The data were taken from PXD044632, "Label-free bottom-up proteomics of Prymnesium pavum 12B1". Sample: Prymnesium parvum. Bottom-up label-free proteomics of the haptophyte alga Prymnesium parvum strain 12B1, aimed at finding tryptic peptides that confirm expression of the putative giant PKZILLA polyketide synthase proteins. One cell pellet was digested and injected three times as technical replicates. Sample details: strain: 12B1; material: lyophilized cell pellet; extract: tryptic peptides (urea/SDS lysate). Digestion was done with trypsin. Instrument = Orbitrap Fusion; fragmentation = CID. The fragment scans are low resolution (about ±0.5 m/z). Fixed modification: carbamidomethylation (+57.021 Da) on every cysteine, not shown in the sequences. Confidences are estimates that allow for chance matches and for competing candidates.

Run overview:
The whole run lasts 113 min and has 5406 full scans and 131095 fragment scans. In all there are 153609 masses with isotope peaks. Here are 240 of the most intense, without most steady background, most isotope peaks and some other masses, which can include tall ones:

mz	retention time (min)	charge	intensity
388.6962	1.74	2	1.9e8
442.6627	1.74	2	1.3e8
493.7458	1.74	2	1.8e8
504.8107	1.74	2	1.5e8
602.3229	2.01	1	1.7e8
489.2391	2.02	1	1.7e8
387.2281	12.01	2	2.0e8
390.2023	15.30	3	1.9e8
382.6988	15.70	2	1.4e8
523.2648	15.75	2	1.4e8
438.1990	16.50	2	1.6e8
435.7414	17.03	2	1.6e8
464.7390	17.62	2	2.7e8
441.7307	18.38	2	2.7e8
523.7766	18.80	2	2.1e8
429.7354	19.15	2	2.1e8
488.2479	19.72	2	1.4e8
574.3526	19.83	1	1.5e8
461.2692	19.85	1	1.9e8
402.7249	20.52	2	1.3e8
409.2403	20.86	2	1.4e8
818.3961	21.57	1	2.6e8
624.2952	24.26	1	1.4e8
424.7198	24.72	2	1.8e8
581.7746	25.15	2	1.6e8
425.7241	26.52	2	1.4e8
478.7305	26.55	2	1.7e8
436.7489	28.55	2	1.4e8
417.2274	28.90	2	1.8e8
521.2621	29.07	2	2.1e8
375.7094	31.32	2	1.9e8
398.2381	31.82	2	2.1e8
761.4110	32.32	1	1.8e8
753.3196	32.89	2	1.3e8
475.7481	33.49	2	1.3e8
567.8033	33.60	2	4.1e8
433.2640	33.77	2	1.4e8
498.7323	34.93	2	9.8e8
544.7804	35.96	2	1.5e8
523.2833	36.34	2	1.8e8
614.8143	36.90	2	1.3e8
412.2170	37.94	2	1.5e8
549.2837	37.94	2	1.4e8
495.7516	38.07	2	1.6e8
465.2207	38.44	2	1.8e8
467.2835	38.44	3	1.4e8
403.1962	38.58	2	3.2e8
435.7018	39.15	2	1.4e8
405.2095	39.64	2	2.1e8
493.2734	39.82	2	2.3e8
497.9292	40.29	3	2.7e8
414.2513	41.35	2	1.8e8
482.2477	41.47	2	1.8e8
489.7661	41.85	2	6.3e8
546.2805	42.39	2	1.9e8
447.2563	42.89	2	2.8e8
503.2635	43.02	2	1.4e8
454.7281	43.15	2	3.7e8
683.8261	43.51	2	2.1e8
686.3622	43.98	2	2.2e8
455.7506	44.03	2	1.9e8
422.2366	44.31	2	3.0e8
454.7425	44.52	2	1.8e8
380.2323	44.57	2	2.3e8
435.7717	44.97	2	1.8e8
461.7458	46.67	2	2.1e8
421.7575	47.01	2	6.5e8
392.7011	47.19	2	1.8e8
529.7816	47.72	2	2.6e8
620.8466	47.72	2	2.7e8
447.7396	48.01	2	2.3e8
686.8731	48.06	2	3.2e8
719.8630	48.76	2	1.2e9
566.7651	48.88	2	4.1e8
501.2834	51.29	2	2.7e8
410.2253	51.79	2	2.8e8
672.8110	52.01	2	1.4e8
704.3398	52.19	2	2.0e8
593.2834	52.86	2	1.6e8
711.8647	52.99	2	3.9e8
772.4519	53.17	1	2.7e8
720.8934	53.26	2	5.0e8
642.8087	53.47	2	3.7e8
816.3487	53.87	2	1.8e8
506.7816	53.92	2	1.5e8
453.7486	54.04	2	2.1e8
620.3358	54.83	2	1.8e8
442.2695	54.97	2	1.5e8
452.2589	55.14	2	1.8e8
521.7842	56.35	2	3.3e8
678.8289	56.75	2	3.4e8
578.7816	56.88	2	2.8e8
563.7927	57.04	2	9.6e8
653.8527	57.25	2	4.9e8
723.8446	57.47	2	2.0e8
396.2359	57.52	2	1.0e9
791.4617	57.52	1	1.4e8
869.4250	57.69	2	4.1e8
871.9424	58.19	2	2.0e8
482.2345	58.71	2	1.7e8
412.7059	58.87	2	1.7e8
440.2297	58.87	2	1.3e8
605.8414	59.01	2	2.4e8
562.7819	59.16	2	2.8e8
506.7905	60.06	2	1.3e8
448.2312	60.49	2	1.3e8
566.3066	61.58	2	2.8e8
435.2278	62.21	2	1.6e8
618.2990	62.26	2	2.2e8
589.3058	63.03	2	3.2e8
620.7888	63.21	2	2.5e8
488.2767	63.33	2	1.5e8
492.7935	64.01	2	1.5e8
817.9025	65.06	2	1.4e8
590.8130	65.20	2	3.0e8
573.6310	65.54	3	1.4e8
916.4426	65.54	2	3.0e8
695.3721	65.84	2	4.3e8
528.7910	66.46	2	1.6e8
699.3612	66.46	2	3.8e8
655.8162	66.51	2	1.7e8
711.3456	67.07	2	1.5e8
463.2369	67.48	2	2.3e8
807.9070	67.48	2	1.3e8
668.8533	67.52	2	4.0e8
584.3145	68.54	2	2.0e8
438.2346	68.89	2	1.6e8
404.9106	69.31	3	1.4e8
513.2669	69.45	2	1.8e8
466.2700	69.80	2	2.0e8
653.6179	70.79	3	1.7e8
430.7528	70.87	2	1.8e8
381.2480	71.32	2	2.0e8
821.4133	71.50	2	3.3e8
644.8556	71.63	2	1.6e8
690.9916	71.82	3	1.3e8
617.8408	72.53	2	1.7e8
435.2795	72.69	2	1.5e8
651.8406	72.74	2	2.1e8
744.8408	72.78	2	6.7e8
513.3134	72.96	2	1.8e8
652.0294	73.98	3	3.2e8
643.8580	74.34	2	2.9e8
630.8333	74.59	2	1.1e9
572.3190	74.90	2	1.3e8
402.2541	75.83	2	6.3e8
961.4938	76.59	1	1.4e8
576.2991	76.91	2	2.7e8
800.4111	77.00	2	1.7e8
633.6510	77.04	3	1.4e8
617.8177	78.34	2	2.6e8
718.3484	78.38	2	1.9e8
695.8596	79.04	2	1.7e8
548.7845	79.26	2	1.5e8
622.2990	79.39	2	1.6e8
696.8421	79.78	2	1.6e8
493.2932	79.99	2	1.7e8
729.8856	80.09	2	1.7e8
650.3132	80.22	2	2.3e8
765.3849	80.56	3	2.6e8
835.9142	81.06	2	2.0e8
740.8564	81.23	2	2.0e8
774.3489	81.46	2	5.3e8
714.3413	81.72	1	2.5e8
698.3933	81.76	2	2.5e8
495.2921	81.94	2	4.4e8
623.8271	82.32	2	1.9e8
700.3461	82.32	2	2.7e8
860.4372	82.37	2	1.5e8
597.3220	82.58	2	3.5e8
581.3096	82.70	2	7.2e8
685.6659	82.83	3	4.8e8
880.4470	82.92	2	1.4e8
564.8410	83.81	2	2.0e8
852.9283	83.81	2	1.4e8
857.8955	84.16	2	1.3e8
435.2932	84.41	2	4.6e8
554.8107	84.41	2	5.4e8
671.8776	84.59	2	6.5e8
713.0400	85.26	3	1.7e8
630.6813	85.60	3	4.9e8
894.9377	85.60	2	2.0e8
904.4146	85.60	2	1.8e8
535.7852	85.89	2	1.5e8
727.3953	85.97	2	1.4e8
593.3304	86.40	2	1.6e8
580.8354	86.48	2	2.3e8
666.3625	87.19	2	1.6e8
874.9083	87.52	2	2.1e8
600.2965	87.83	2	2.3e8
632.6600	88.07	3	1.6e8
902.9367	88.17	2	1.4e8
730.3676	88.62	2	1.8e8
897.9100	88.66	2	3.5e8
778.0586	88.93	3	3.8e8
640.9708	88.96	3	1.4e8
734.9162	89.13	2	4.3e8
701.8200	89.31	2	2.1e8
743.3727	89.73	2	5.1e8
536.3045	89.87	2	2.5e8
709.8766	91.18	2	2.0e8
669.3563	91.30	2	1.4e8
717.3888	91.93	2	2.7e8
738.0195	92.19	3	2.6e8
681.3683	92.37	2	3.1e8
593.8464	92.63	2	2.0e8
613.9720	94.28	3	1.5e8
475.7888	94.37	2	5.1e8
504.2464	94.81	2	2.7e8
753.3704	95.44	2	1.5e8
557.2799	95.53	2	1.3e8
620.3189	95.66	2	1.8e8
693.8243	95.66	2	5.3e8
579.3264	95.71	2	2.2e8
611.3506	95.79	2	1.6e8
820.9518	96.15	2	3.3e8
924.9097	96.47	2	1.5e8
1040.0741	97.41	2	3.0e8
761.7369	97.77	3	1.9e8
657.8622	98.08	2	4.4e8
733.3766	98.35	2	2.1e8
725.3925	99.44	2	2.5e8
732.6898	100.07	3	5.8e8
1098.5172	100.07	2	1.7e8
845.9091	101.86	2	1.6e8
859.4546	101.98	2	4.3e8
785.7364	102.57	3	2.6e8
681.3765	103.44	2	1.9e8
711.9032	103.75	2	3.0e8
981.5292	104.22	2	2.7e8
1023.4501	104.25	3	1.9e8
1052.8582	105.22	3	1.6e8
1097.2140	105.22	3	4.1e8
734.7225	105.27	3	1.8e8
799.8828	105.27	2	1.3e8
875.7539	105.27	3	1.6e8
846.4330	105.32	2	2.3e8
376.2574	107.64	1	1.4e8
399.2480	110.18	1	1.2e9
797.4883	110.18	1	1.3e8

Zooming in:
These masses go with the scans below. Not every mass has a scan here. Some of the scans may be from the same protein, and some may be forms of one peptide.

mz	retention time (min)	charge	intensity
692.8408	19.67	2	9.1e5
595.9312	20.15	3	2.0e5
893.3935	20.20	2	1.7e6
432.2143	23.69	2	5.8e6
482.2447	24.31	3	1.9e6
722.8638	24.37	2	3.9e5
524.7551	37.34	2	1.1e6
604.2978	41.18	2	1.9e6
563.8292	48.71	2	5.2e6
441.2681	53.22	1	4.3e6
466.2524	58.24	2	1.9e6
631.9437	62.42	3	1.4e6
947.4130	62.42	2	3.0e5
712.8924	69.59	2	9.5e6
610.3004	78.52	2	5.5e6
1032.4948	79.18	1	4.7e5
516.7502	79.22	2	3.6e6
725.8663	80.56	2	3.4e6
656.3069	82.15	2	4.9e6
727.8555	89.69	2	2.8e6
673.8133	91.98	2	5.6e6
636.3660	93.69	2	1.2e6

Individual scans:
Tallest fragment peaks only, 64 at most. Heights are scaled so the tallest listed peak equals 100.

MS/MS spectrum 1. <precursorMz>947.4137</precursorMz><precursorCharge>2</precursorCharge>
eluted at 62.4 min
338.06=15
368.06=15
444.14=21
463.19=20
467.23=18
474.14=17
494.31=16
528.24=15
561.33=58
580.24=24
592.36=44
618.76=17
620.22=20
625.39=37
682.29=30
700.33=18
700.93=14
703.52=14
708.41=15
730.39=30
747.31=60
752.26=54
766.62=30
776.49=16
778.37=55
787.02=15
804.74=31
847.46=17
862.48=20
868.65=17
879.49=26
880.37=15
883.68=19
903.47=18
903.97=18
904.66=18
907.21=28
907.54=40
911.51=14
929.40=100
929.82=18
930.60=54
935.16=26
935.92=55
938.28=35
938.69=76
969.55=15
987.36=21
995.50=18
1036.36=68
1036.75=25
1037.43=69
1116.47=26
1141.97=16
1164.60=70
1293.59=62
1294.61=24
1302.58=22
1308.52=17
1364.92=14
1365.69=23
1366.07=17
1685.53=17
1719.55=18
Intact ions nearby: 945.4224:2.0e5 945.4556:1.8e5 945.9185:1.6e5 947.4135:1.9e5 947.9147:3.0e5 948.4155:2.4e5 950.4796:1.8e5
Fragment assignments:
- b(9)^2, 494.31
- y(5), 592.36
- b(7), 730.39
- y(12)^2, 747.31
- y(6), 778.37
- y(13)^2, 804.74
- y(14)^2, 862.48
- y(7), 907.54
- p-H2O^2, 938.69
- b(9)-H2O, 969.55
- b(9), 987.36
- y(8), 1036.36
- b(10), 1116.47
- y(9), 1164.60
- y(10), 1293.59
- y(10) iso1, 1294.61
- b(11), 1302.58
- b(15), 1719.55
Call: VADDEAEKEEWSQMAR
ID confidence: high, 99%

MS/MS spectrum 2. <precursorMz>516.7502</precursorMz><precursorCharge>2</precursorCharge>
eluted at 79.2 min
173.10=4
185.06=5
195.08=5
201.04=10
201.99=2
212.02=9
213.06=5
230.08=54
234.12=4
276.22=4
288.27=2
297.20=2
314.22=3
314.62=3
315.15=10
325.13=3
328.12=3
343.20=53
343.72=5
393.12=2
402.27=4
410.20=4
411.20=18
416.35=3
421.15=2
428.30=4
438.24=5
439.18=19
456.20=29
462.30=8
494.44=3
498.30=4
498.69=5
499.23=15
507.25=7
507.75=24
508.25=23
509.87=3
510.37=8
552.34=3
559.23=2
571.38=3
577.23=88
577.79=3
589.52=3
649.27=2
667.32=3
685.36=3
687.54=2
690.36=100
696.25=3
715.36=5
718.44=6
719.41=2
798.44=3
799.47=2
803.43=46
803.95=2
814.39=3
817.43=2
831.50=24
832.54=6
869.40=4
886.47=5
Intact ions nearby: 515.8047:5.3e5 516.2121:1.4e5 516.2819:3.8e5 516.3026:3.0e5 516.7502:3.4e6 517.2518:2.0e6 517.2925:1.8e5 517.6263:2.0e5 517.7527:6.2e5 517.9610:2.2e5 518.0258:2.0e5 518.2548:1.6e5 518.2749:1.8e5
Fragment assignments:
- b(2)-H2O, 212.02
- b(2), 230.08
- y(2), 276.22
- a(3), 315.15
- b(3)-H2O, 325.13
- b(3), 343.20
- y(6)^2, 402.27
- a(4), 428.30
- b(4)-H2O, 438.24
- b(4)-NH3, 439.18
- b(4), 456.20
- y(3), 462.30
- p-H2O^2, 507.75
- y(4)-H2O, 559.23
- b(5), 571.38
- y(4), 577.23
- y(5), 690.36
- y(6), 803.43
- b(7)-NH3, 869.40
- b(7), 886.47
Call: DNLIDWEK
ID confidence: high, 99%

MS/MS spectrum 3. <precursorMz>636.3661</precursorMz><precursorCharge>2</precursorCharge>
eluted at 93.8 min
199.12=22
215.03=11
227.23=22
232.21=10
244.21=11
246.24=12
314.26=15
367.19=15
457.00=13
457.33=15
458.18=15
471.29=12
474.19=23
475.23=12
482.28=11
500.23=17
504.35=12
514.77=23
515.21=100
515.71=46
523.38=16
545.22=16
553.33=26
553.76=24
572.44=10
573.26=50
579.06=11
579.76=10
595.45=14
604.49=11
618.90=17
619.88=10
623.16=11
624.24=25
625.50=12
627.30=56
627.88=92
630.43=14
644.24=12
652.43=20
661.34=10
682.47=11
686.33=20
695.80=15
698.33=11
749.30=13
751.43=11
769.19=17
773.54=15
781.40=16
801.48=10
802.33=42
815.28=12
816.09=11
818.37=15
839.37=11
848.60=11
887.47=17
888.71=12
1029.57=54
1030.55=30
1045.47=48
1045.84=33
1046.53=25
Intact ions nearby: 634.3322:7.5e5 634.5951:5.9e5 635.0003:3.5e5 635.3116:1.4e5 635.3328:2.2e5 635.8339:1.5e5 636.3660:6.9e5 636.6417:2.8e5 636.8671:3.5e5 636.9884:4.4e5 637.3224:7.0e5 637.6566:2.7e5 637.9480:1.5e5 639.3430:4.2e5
Fragment assignments:
- a(2), 199.12
- b(2), 227.23
- y(2), 246.24
- b(3), 314.26
- b(4)-H2O, 367.19
- y(4), 474.19
- b(5)-NH3, 482.28
- y(10)^2, 523.38
- y(5), 573.26
- y(11)^2, 579.76
- p-H2O^2, 627.30
- y(6), 686.33
- b(8)-NH3, 781.40
- y(8), 887.47
- y(10), 1045.47
Call: LLSANSLVDLAR
ID confidence: high, 99%

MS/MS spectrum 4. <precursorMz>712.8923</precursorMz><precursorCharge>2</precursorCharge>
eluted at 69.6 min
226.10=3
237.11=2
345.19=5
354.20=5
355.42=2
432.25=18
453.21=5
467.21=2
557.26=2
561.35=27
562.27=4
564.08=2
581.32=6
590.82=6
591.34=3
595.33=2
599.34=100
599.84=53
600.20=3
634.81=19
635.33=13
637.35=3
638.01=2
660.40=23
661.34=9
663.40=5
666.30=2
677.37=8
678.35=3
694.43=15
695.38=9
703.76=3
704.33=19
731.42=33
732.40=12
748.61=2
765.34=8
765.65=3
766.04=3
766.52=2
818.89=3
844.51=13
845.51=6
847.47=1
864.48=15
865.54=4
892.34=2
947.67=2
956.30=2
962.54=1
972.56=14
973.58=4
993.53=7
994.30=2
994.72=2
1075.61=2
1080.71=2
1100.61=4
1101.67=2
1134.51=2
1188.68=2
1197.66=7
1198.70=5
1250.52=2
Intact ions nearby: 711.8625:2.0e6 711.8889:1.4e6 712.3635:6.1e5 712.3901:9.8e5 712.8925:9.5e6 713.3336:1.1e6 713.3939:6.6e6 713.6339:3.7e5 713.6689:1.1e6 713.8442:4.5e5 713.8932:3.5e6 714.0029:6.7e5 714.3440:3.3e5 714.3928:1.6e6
Fragment assignments:
- y(3), 345.19
- y(4), 432.25
- b(5), 453.21
- y(5), 561.35
- y(5) iso1, 562.27
- b(6), 581.32
- y(11)^2, 599.34
- y(12)^2, 634.81
- y(6), 660.40
- y(6) iso1, 661.34
- y(13)^2, 663.40
- b(7)-NH3, 677.37
- b(7)-NH3 iso1, 678.35
- b(7), 694.43
- b(7) iso1, 695.38
- y(7), 731.42
- y(7) iso1, 732.40
- b(8), 765.34
- y(8), 844.51
- y(8) iso1, 845.51
- b(9)-NH3, 847.47
- b(9), 864.48
- b(9) iso1, 865.54
- y(9), 972.56
- y(9) iso1, 973.58
- b(10), 993.53
- y(10), 1100.61
- y(10) iso1, 1101.67
- y(11), 1197.66
- y(11) iso1, 1198.70
Call: VGAPQQLAVESGLR
ID confidence: high, 99%

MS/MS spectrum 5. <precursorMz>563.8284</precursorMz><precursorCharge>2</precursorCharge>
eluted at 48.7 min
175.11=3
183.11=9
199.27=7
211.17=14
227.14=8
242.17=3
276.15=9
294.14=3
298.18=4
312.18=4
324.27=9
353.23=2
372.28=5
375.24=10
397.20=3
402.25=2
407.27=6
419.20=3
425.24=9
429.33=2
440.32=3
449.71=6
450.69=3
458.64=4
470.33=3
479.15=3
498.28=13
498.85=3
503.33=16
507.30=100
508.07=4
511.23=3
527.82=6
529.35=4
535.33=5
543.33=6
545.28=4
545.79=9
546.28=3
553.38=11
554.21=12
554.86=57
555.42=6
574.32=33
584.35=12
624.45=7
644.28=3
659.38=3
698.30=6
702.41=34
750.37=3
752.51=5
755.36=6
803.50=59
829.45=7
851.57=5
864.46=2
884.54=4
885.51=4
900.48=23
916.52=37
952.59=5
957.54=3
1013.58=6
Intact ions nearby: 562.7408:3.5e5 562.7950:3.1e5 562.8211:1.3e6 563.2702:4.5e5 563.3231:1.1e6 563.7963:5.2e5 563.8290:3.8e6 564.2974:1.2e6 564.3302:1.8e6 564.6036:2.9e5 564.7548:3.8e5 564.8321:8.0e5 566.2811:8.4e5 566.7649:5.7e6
Fragment assignments:
- y(1), 175.11
- a(2), 183.11
- b(2), 211.17
- y(2), 276.15
- b(3), 324.27
- y(3), 375.24
- y(7)^2, 402.25
- b(4)-H2O, 407.27
- b(4), 425.24
- y(9)-H2O^2, 498.28
- y(4), 503.33
- y(9)^2, 507.30
- b(5)-H2O, 535.33
- b(5), 553.38
- p-H2O^2, 554.86
- y(5), 574.32
- b(6), 624.45
- y(6), 702.41
- b(7), 752.51
- y(7), 803.50
- b(8), 851.57
- y(8), 916.52
- b(9), 952.59
- y(9), 1013.58
Call: LPLTQAQVTR
ID confidence: high, 99%

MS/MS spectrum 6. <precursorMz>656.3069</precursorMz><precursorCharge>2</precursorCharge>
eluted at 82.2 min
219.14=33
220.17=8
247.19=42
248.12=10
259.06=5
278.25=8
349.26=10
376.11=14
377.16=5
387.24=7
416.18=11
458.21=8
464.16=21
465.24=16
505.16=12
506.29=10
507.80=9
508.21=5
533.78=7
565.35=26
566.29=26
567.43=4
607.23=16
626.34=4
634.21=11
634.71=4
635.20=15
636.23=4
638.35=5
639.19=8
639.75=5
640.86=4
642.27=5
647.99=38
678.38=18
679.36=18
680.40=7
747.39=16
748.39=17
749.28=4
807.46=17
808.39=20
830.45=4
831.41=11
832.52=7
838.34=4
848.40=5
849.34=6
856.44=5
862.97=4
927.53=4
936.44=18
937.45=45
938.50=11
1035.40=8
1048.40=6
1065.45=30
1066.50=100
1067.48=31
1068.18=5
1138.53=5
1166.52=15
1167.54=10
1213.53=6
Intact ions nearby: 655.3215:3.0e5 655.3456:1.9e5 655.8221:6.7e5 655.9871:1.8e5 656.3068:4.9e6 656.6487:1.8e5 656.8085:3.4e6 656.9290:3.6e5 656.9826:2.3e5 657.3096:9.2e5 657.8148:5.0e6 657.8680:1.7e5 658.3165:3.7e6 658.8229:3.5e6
Fragment assignments:
- a(2), 219.14
- b(2), 247.19
- y(2), 278.25
- y(3), 349.26
- b(3), 376.11
- b(3) iso1, 377.16
- y(4), 464.16
- b(4), 505.16
- y(5), 565.35
- b(5), 634.21
- y(6), 678.38
- b(6), 747.39
- y(7), 807.46
- b(7)-H2O, 830.45
- b(7), 848.40
- y(8), 936.44
- y(9)-NH3, 1048.40
- y(9), 1065.45
Call: VFEEELTDAMK
ID confidence: high, 99%

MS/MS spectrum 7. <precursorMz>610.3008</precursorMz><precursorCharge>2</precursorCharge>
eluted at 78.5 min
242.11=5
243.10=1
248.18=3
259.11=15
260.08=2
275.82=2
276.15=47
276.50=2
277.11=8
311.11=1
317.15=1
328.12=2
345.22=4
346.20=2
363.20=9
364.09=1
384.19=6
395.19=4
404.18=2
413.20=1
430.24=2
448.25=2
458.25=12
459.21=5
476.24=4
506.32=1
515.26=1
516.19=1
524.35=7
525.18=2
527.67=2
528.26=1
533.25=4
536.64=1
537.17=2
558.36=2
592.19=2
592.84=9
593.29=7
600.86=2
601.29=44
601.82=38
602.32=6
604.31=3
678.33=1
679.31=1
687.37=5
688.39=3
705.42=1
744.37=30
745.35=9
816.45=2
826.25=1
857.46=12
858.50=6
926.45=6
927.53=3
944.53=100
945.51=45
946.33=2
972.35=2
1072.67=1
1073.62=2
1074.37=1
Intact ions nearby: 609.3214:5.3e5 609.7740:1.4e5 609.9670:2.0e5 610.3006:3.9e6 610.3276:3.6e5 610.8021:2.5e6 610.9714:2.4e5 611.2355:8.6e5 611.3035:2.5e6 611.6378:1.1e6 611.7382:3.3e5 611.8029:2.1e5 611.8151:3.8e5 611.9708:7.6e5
Fragment assignments:
- b(2)-NH3, 259.11
- b(2), 276.15
- b(3)-H2O, 345.22
- b(3), 363.20
- b(3) iso1, 364.09
- y(3), 395.19
- b(4)-H2O, 458.25
- b(4), 476.24
- y(4), 524.35
- y(4) iso1, 525.18
- b(5), 533.25
- p-H2O^2, 601.29
- y(5), 687.37
- y(6), 744.37
- y(6) iso1, 745.35
- y(7), 857.46
- y(7) iso1, 858.50
- y(8)-H2O, 926.45
- y(8), 944.53
- y(8) iso1, 945.51
Call: FQSLGYEFTK
ID confidence: high, 99%

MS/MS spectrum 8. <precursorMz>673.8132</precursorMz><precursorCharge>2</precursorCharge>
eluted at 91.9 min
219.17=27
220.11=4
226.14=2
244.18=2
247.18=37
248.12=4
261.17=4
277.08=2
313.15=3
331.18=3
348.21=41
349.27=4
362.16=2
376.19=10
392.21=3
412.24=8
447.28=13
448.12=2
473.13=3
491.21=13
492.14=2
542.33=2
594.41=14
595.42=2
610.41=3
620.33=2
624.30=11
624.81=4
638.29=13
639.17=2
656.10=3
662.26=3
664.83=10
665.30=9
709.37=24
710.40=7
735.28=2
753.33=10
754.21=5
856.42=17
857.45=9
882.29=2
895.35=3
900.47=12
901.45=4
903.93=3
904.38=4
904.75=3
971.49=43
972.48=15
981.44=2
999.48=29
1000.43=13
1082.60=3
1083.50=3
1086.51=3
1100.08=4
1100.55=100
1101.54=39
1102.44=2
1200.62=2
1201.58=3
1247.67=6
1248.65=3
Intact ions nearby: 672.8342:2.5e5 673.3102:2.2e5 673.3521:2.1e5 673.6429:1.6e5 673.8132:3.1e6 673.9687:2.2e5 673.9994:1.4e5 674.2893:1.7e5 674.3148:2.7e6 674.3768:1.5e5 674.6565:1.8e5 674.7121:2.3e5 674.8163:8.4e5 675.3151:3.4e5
Fragment assignments:
- a(2), 219.17
- y(2)-NH3, 244.18
- b(2), 247.18
- y(2), 261.17
- y(3)-NH3, 331.18
- y(3) or a(3), 348.21
- b(3), 376.19
- y(4), 447.28
- y(4) iso1, 448.12
- b(4)-H2O, 473.13
- b(4), 491.21
- b(4) iso1, 492.14
- y(5), 594.41
- y(5) iso1, 595.42
- a(5), 610.41
- b(5)-H2O, 620.33
- y(10)^2, 624.30
- b(5), 638.29
- b(5) iso1, 639.17
- p-H2O^2, 664.83
- y(6), 709.37
- y(6) iso1, 710.40
- b(6)-H2O, 735.28
- b(6), 753.33
- b(6) iso1, 754.21
- y(7), 856.42
- y(7) iso1, 857.45
- b(7)-H2O, 882.29
- b(7), 900.47
- b(7) iso1, 901.45
- y(8), 971.49
- y(8) iso1, 972.48
- b(8)-H2O, 981.44
- b(8), 999.48
- b(8) iso1, 1000.43
- y(9)-H2O, 1082.60
- y(9)-NH3, 1083.50
- b(9), 1086.51
- y(9), 1100.55
- y(9) iso1, 1101.54
- b(10), 1200.62
- y(10), 1247.67
- y(10) iso1, 1248.65
Call: VFEDFDFVSNK
ID confidence: high, 99%

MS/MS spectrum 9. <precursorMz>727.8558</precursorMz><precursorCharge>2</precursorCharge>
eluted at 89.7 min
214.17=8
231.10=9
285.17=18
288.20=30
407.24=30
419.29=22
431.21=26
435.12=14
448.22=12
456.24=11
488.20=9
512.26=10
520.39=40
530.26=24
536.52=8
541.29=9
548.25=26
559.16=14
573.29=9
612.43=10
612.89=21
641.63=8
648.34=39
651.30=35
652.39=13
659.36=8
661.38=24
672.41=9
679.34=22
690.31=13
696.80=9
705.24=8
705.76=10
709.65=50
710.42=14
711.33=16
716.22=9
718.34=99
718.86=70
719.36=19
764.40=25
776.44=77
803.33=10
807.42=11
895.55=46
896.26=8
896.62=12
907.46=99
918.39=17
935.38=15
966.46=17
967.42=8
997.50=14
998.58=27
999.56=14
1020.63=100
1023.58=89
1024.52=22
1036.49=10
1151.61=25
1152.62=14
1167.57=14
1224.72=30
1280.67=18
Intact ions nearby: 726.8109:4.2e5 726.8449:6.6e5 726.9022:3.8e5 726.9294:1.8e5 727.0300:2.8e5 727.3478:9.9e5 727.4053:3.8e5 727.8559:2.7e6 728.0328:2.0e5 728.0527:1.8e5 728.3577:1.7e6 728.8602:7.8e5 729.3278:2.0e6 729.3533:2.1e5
Fragment assignments:
- b(2), 231.10
- y(2) or b(3), 288.20
- a(4), 407.24
- y(3), 419.29
- b(4), 435.12
- y(4), 520.39
- b(5)-H2O, 530.26
- b(5), 548.25
- y(10)^2, 612.89
- y(5), 648.34
- b(6)-H2O, 661.38
- b(6), 679.34
- p-H2O^2, 718.86
- y(6), 776.44
- b(7), 807.42
- y(7), 907.46
- b(8)-NH3, 918.39
- b(8), 935.38
- y(8), 1020.63
- b(9), 1036.49
- b(10) or y(9), 1167.57
- y(10), 1224.72
- b(11), 1280.67
Call: TEGFLMQQTMLR
ID confidence: high, 99%

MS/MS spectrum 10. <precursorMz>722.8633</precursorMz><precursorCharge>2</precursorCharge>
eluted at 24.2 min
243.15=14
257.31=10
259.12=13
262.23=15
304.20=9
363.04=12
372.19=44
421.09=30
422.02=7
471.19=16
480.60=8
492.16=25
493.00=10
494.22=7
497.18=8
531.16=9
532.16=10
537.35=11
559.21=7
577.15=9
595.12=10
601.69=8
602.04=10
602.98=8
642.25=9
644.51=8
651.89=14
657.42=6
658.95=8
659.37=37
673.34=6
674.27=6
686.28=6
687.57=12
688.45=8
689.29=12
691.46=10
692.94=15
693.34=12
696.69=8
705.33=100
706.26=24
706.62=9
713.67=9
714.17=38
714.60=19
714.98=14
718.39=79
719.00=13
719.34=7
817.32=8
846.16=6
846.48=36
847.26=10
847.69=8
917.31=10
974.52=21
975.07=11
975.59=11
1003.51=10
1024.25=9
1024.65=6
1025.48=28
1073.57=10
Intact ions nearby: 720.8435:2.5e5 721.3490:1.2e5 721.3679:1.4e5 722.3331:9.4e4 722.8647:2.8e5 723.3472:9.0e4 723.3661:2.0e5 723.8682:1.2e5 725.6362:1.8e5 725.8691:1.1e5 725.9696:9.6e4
Fragment assignments:
- b(2), 243.15
- y(2)-NH3, 259.12
- b(3), 372.19
- b(4), 471.19
- y(4), 492.16
- y(4) iso1, 493.00
- y(9)^2, 537.35
- y(10)^2, 602.04
- y(11)-H2O^2, 657.42
- p-H2O^2, 714.17
- y(6), 718.39
- y(7), 846.48
- y(8), 974.52
- y(9), 1073.57
Call: (ac)-AEEVKKPEESTR
ID confidence: high, 99%

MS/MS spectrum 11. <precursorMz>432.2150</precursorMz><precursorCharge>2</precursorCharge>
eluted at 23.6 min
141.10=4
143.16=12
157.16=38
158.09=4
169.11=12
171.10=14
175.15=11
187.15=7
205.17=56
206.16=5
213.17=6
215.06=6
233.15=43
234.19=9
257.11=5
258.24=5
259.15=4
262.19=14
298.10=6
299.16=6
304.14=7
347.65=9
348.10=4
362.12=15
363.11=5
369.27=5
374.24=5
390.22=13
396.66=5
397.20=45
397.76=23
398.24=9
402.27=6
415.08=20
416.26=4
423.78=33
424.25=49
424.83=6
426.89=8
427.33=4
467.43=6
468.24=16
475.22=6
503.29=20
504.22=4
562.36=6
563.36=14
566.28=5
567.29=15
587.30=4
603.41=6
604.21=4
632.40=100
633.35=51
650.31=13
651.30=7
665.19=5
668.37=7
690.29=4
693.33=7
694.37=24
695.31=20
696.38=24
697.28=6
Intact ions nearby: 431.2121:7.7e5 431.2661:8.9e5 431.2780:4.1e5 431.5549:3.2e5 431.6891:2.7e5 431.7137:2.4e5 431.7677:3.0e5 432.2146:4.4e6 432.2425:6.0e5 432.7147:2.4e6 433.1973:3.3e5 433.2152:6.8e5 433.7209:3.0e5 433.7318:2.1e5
Fragment assignments:
- a(2), 141.10
- y(1)-H2O, 157.16
- b(2), 169.11
- y(1), 175.15
- b(3), 298.10
- y(2), 304.14
- b(4), 397.20
- y(4), 566.28
Call: APEVYER
ID confidence: fairly high, 90%

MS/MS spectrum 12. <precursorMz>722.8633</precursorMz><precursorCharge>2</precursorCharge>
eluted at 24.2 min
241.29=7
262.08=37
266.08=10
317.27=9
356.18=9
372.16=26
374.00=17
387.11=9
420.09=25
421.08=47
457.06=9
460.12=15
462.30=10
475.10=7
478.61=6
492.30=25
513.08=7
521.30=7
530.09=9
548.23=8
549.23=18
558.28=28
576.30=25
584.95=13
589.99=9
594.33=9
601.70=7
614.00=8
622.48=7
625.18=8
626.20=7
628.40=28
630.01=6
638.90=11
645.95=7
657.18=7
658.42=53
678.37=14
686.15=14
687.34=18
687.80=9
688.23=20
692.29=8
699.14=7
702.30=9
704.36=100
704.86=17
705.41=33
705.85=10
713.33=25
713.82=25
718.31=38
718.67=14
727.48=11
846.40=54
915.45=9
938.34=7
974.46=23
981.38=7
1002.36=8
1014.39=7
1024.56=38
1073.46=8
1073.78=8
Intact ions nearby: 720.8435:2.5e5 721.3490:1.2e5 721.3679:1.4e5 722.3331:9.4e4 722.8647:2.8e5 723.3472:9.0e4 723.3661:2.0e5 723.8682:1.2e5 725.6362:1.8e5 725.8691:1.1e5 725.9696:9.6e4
Same precursor as scan 10 and at about the same time. Shared peaks include that scan's b(3), y(4), y(6), y(7), y(8) and y(9).
Fragment assignments:
- b(3), 372.16
- y(4), 492.30
- p-H2O^2, 713.82
- y(6), 718.31
- b(6), 727.48
- y(7), 846.40
- y(8), 974.46
- y(9), 1073.46
Call: (ac)-AEEVKKPEESTR
ID confidence: high, 99%

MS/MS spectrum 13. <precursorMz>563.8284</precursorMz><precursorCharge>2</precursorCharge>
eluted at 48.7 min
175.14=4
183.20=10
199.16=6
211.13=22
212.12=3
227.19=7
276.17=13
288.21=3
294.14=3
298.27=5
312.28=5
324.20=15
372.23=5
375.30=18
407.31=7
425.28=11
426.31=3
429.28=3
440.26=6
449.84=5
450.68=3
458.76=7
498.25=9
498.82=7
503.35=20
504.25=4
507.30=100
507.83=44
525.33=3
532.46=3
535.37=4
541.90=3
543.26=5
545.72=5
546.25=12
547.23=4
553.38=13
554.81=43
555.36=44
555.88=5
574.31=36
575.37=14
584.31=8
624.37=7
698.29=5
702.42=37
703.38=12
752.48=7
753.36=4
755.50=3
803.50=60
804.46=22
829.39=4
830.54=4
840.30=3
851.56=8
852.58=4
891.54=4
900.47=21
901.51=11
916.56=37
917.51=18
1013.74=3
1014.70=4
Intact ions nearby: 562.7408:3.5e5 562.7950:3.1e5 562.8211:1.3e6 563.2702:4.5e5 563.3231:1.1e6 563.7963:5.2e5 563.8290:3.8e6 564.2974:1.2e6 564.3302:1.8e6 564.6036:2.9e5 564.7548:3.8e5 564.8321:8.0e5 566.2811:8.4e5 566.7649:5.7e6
The same precursor as scan 5 and at about the same time. Recurring here: scan 5's y(3), y(4), y(5), y(6), y(7), y(8), y(9) and y(9)^2.
Fragment assignments:
- y(1), 175.14
- a(2), 183.20
- b(2), 211.13
- y(2), 276.17
- b(3), 324.20
- y(3), 375.30
- b(4)-H2O, 407.31
- b(4), 425.28
- b(4) iso1, 426.31
- y(8)^2, 458.76
- y(4), 503.35
- y(4) iso1, 504.25
- y(9)^2, 507.30
- a(5), 525.33
- b(5)-H2O, 535.37
- b(5), 553.38
- p-H2O^2, 554.81
- y(5), 574.31
- y(5) iso1, 575.37
- b(6), 624.37
- y(6), 702.42
- y(6) iso1, 703.38
- b(7), 752.48
- b(7) iso1, 753.36
- y(7), 803.50
- y(7) iso1, 804.46
- b(8), 851.56
- b(8) iso1, 852.58
- y(8), 916.56
- y(8) iso1, 917.51
- y(9), 1013.74
Call: LPLTQAQVTR
ID confidence: high, 99%

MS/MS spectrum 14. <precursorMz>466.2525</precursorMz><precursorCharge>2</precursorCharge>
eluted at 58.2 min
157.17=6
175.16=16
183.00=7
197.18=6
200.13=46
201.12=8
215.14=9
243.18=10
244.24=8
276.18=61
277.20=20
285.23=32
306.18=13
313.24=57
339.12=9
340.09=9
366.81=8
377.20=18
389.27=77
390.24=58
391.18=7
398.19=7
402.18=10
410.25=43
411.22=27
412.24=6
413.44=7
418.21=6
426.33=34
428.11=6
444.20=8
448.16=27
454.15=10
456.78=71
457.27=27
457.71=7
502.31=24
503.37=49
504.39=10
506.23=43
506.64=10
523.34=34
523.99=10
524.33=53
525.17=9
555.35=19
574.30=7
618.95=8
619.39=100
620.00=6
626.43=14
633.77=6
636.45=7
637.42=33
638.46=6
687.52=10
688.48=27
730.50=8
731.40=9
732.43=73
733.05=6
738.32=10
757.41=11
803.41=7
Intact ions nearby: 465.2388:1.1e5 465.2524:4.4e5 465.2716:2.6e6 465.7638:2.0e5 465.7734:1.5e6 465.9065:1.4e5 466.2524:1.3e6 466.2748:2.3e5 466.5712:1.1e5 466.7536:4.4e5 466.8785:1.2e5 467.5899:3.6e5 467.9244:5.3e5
Fragment assignments:
- y(1)-H2O, 157.17
- y(1), 175.16
- b(3), 200.13
- y(2), 306.18
- b(4), 313.24
- y(6)^2, 366.81
- y(3), 377.20
- y(7)^2, 402.18
- b(5), 426.33
- p-H2O^2, 456.78
- y(4), 506.23
- b(6), 555.35
- y(5), 619.39
- b(7), 626.43
- y(6), 732.43
- b(8), 757.41
- y(7), 803.41
Call: AGAILEAMR
ID confidence: high, 98%

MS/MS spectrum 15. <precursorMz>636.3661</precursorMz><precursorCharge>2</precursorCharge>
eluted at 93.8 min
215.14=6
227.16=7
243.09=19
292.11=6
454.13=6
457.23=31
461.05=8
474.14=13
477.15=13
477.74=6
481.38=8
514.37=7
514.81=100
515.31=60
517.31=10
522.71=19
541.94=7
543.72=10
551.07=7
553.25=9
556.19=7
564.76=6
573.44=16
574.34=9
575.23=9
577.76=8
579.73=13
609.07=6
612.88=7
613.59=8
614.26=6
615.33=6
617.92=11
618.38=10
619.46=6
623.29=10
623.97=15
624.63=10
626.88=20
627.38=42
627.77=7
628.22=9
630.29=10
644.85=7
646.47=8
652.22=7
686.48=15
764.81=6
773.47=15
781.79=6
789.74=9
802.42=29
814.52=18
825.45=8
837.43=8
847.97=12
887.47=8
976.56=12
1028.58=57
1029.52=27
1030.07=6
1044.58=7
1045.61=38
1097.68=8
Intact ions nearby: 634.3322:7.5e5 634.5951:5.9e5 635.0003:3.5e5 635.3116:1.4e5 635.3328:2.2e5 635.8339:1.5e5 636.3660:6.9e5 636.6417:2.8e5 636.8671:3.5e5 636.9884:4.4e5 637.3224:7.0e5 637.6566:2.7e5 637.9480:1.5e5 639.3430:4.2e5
Same precursor as scan 3 and at about the same time. Shared peaks include scan 3's b(2), y(5), y(6), y(8) and y(10).
Fragment assignments:
- b(2), 227.16
- y(4)-NH3, 457.23
- b(5)-H2O, 481.38
- y(5), 573.44
- p-H2O^2, 627.38
- y(6), 686.48
- y(7), 773.47
- y(8), 887.47
- y(10)-NH3, 1028.58
- y(10)-NH3 iso1, 1029.52
- y(10), 1045.61
- b(11), 1097.68
Call: LLSANSLVDLAR
ID confidence: high, 99%

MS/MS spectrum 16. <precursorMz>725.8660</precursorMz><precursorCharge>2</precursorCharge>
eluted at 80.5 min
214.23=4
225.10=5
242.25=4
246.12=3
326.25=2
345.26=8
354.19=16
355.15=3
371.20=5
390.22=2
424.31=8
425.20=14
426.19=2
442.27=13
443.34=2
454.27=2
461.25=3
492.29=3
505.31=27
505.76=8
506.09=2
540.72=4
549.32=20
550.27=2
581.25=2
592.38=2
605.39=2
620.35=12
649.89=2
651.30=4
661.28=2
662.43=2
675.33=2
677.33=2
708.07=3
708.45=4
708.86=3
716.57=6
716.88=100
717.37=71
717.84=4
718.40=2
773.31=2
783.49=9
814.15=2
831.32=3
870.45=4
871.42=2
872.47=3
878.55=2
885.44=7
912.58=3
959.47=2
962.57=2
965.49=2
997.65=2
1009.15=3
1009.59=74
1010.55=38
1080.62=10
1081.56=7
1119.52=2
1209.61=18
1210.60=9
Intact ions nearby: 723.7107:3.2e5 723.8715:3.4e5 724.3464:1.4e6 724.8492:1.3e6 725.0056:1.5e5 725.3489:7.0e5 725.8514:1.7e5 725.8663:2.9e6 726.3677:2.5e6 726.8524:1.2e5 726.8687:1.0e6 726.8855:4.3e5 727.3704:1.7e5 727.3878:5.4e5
Fragment assignments:
- a(2), 214.23
- b(2)-NH3, 225.10
- b(2), 242.25
- y(2), 246.12
- y(3), 345.26
- b(3)-NH3, 354.19
- b(3)-NH3 iso1, 355.15
- b(3), 371.20
- b(4)-H2O, 424.31
- b(4)-NH3, 425.20
- b(4)-NH3 iso1, 426.19
- b(4), 442.27
- b(4) iso1, 443.34
- y(4), 492.29
- y(9)^2, 505.31
- y(5), 549.32
- y(5) iso1, 550.27
- y(11)^2, 605.39
- y(6), 620.35
- b(6)-NH3, 651.30
- p-H2O^2, 716.88
- y(7), 783.49
- b(7), 831.32
- b(8)-NH3, 885.44
- y(8), 912.58
- b(9), 959.47
- y(9), 1009.59
- y(9) iso1, 1010.55
- y(10), 1080.62
- y(10) iso1, 1081.56
- y(11), 1209.61
- y(11) iso1, 1210.60
Call: QIEAPEYAGFVAR
ID confidence: high, 99%

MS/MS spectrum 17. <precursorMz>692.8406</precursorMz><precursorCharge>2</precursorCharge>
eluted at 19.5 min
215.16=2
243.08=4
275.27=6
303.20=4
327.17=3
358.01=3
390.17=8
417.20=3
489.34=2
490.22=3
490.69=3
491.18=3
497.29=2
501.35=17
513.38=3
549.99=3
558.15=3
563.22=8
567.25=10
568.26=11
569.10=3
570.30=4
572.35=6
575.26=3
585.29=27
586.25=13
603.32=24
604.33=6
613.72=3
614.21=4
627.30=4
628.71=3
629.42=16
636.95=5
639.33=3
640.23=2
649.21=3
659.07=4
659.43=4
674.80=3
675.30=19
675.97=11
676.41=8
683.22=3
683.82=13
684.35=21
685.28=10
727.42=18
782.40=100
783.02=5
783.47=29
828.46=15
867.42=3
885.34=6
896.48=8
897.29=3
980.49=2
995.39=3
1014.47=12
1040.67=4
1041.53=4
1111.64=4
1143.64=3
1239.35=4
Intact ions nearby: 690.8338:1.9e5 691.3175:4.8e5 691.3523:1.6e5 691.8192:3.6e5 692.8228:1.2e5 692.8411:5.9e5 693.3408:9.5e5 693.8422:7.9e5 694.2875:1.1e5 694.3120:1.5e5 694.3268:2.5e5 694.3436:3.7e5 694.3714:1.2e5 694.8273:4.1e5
Fragment assignments:
- y(2), 303.20
- b(4)-H2O, 327.17
- y(3), 390.17
- b(6), 489.34
- y(4), 491.18
- a(7), 575.26
- b(7)-H2O, 585.29
- b(7), 603.32
- b(7) iso1, 604.33
- b(8)-NH3, 683.22
- p-H2O^2, 683.82
- y(7), 782.40
- y(8), 896.48
- y(8) iso1, 897.29
- b(11), 995.39
Call: SASVGSNPPPTSQR
ID confidence: high, 99%

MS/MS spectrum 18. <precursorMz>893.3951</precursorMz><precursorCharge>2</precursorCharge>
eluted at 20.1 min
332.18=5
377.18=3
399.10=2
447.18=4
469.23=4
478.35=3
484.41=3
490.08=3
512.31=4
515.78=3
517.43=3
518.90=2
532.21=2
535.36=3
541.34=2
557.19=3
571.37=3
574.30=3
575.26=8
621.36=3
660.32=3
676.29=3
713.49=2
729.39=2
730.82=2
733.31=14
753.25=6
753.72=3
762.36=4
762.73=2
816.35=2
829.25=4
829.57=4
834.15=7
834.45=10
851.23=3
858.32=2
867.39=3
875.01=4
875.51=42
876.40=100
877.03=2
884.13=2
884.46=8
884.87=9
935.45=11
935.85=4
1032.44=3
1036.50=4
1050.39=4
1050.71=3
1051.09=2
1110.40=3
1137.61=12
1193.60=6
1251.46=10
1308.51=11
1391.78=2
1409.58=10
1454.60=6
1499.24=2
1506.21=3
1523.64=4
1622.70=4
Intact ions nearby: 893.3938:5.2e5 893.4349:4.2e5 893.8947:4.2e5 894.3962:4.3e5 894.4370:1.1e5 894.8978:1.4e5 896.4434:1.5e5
Fragment assignments:
- y(3), 332.18
- b(3), 377.18
- y(4), 447.18
- b(4), 478.35
- b(5), 535.36
- y(5)-H2O, 557.19
- y(5), 575.26
- a(6), 621.36
- y(6), 676.29
- y(7), 733.31
- y(15)^2, 762.36
- y(8)-H2O, 816.35
- y(8), 834.45
- b(8), 851.23
- p-H2O^2, 884.46
- y(9), 935.45
- y(10)-H2O, 1032.44
- b(10)-NH3, 1036.50
- y(10), 1050.39
- b(11), 1110.40
- y(11), 1137.61
- b(12)-H2O, 1193.60
- y(12), 1251.46
- y(13), 1308.51
- y(14), 1409.58
- b(14), 1454.60
- y(15), 1523.64
- b(16)-NH3, 1622.70
Call: VYNTGNSDTTGTQDGQK
ID confidence: high, 99%

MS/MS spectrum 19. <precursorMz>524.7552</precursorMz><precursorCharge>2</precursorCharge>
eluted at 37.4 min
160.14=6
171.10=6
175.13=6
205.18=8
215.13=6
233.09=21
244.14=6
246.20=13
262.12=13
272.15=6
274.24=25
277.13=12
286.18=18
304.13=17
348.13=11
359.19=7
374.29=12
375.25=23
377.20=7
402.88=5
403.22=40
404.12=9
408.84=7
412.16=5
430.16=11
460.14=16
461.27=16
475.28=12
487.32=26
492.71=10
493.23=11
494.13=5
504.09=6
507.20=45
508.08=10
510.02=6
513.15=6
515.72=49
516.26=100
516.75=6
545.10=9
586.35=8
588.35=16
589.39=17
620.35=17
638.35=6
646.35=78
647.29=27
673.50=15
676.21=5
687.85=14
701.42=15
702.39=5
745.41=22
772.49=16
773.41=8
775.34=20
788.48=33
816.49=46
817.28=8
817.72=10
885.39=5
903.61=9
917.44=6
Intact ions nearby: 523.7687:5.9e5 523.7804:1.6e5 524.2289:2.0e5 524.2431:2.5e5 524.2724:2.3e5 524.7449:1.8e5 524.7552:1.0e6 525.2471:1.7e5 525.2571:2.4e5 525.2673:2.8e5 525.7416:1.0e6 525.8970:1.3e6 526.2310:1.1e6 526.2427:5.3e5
Fragment assignments:
- y(1), 175.13
- a(2), 205.18
- b(2)-H2O, 215.13
- b(2), 233.09
- y(2), 274.24
- b(3)-H2O, 286.18
- b(3), 304.13
- a(4), 375.25
- b(4), 403.22
- b(4) iso1, 404.12
- y(8)^2, 408.84
- b(5) or y(4), 460.14
- p-H2O^2, 515.72
- y(5), 589.39
- y(6), 646.35
- y(6) iso1, 647.29
- y(7), 745.41
- b(8), 775.34
- y(8), 816.49
- y(9), 917.44
Call: MTAVGEADVR
ID confidence: high, 99%

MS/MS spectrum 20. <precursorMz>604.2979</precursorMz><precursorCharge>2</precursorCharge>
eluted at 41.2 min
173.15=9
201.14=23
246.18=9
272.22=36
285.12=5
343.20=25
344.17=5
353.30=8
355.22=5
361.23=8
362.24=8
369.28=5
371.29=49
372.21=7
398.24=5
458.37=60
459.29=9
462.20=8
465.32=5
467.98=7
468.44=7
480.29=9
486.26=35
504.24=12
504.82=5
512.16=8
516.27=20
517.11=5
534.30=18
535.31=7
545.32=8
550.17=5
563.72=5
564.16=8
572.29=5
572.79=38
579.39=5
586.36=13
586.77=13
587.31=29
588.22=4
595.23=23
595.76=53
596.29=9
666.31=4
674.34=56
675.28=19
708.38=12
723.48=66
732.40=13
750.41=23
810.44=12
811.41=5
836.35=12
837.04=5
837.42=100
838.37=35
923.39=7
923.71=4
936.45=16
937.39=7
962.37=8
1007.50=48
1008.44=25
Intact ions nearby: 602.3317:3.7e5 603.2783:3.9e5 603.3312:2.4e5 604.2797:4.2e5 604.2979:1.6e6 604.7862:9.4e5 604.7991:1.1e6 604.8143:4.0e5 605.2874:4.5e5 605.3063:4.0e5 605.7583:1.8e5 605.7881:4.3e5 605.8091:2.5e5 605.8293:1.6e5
Fragment assignments:
- a(2), 173.15
- b(2), 201.14
- y(2), 246.18
- b(3), 272.22
- y(3)-H2O or a(4), 343.20
- b(4)-H2O, 353.30
- y(3), 361.23
- b(4), 371.29
- b(4) iso1, 372.21
- y(4), 458.37
- y(4) iso1, 459.29
- y(9)^2, 504.24
- b(5)-H2O, 516.27
- b(5)-H2O iso1, 517.11
- b(5), 534.30
- b(5) iso1, 535.31
- y(5), 587.31
- y(5) iso1, 588.22
- p-H2O^2, 595.76
- y(6), 674.34
- y(6) iso1, 675.28
- b(7)-H2O, 732.40
- b(7), 750.41
- y(7), 837.42
- y(7) iso1, 838.37
- y(8), 936.45
- y(8) iso1, 937.39
- b(9), 962.37
- y(9), 1007.50
- y(9) iso1, 1008.44
Call: TVAVYSEPDAR
ID confidence: high, 99%

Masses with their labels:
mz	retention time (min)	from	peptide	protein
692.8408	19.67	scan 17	SASVGSNPPPTSQR	Propionyl-CoA carboxylase alpha chain, mitochondrial (A0AB34JU76)
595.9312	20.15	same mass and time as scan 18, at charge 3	VYNTGNSDTTGTQDGQK	lactoylglutathione lyase (A0AB34IZJ3)
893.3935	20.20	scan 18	VYNTGNSDTTGTQDGQK	lactoylglutathione lyase (A0AB34IZJ3)
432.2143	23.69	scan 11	APEVYER	G protein-coupled receptor kinase (A0AB34IWA1)
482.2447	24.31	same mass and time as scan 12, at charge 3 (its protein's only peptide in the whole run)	(ac)-AEEVKKPEESTR	Dynein light chain (A0AB34J9F4) (rests on one peptide)
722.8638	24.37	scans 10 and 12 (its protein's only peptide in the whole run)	(ac)-AEEVKKPEESTR	Dynein light chain (A0AB34J9F4) (rests on one peptide)
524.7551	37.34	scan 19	MTAVGEADVR	Methyltransferase FkbM domain-containing protein (A0AB34J1R5)
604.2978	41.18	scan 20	TVAVYSEPDAR	Propionyl-CoA carboxylase alpha chain, mitochondrial (A0AB34JU76)
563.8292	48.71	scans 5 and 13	LPLTQAQVTR	Propionyl-CoA carboxylase alpha chain, mitochondrial (A0AB34JU76)
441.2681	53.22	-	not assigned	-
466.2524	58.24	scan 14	AGAILEAMR	Propionyl-CoA carboxylase alpha chain, mitochondrial (A0AB34JU76)
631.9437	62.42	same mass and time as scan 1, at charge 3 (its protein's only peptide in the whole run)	VADDEAEKEEWSQMAR	Uncharacterized protein (A0AB34JUX8) (rests on one peptide)
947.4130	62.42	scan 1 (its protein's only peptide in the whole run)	VADDEAEKEEWSQMAR	Uncharacterized protein (A0AB34JUX8) (rests on one peptide)
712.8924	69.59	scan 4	VGAPQQLAVESGLR	G protein-coupled receptor kinase (A0AB34IWA1)
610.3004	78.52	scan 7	FQSLGYEFTK	lactoylglutathione lyase (A0AB34IZJ3)
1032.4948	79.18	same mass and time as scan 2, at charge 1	DNLIDWEK	G protein-coupled receptor kinase (A0AB34IWA1)
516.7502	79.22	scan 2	DNLIDWEK	G protein-coupled receptor kinase (A0AB34IWA1)
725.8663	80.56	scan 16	QIEAPEYAGFVAR	G protein-coupled receptor kinase (A0AB34IWA1)
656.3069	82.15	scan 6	VFEEELTDAMK	G protein-coupled receptor kinase (A0AB34IWA1)
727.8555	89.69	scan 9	TEGFLMQQTMLR	lactoylglutathione lyase (A0AB34IZJ3)
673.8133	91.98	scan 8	VFEDFDFVSNK	G protein-coupled receptor kinase (A0AB34IWA1)
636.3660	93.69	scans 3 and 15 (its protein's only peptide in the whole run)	LLSANSLVDLAR	Uncharacterized protein (A0AB34II95) (rests on one peptide)

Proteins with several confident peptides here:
- Scans 2, 4, 6, 8, 11 and 16: 6 peptides of G protein-coupled receptor kinase (AB1Y20_007147, A0AB34IWA1). These scans cover residues 53-65, 74-87, 336-342, 429-436 and 496-517 of its 526 residues.
- Scans 5, 13, 14, 17 and 20: 4 peptides of Propionyl-CoA carboxylase alpha chain, mitochondrial (AB1Y20_020097, A0AB34JU76). These scans cover residues 36-46, 71-79, 329-338 and 508-521 of its 721 residues.
- Scans 7, 9 and 18: 3 peptides of lactoylglutathione lyase (AB1Y20_004699, A0AB34IZJ3). These scans cover residues 60-71, 147-163 and 185-194 of its 246 residues.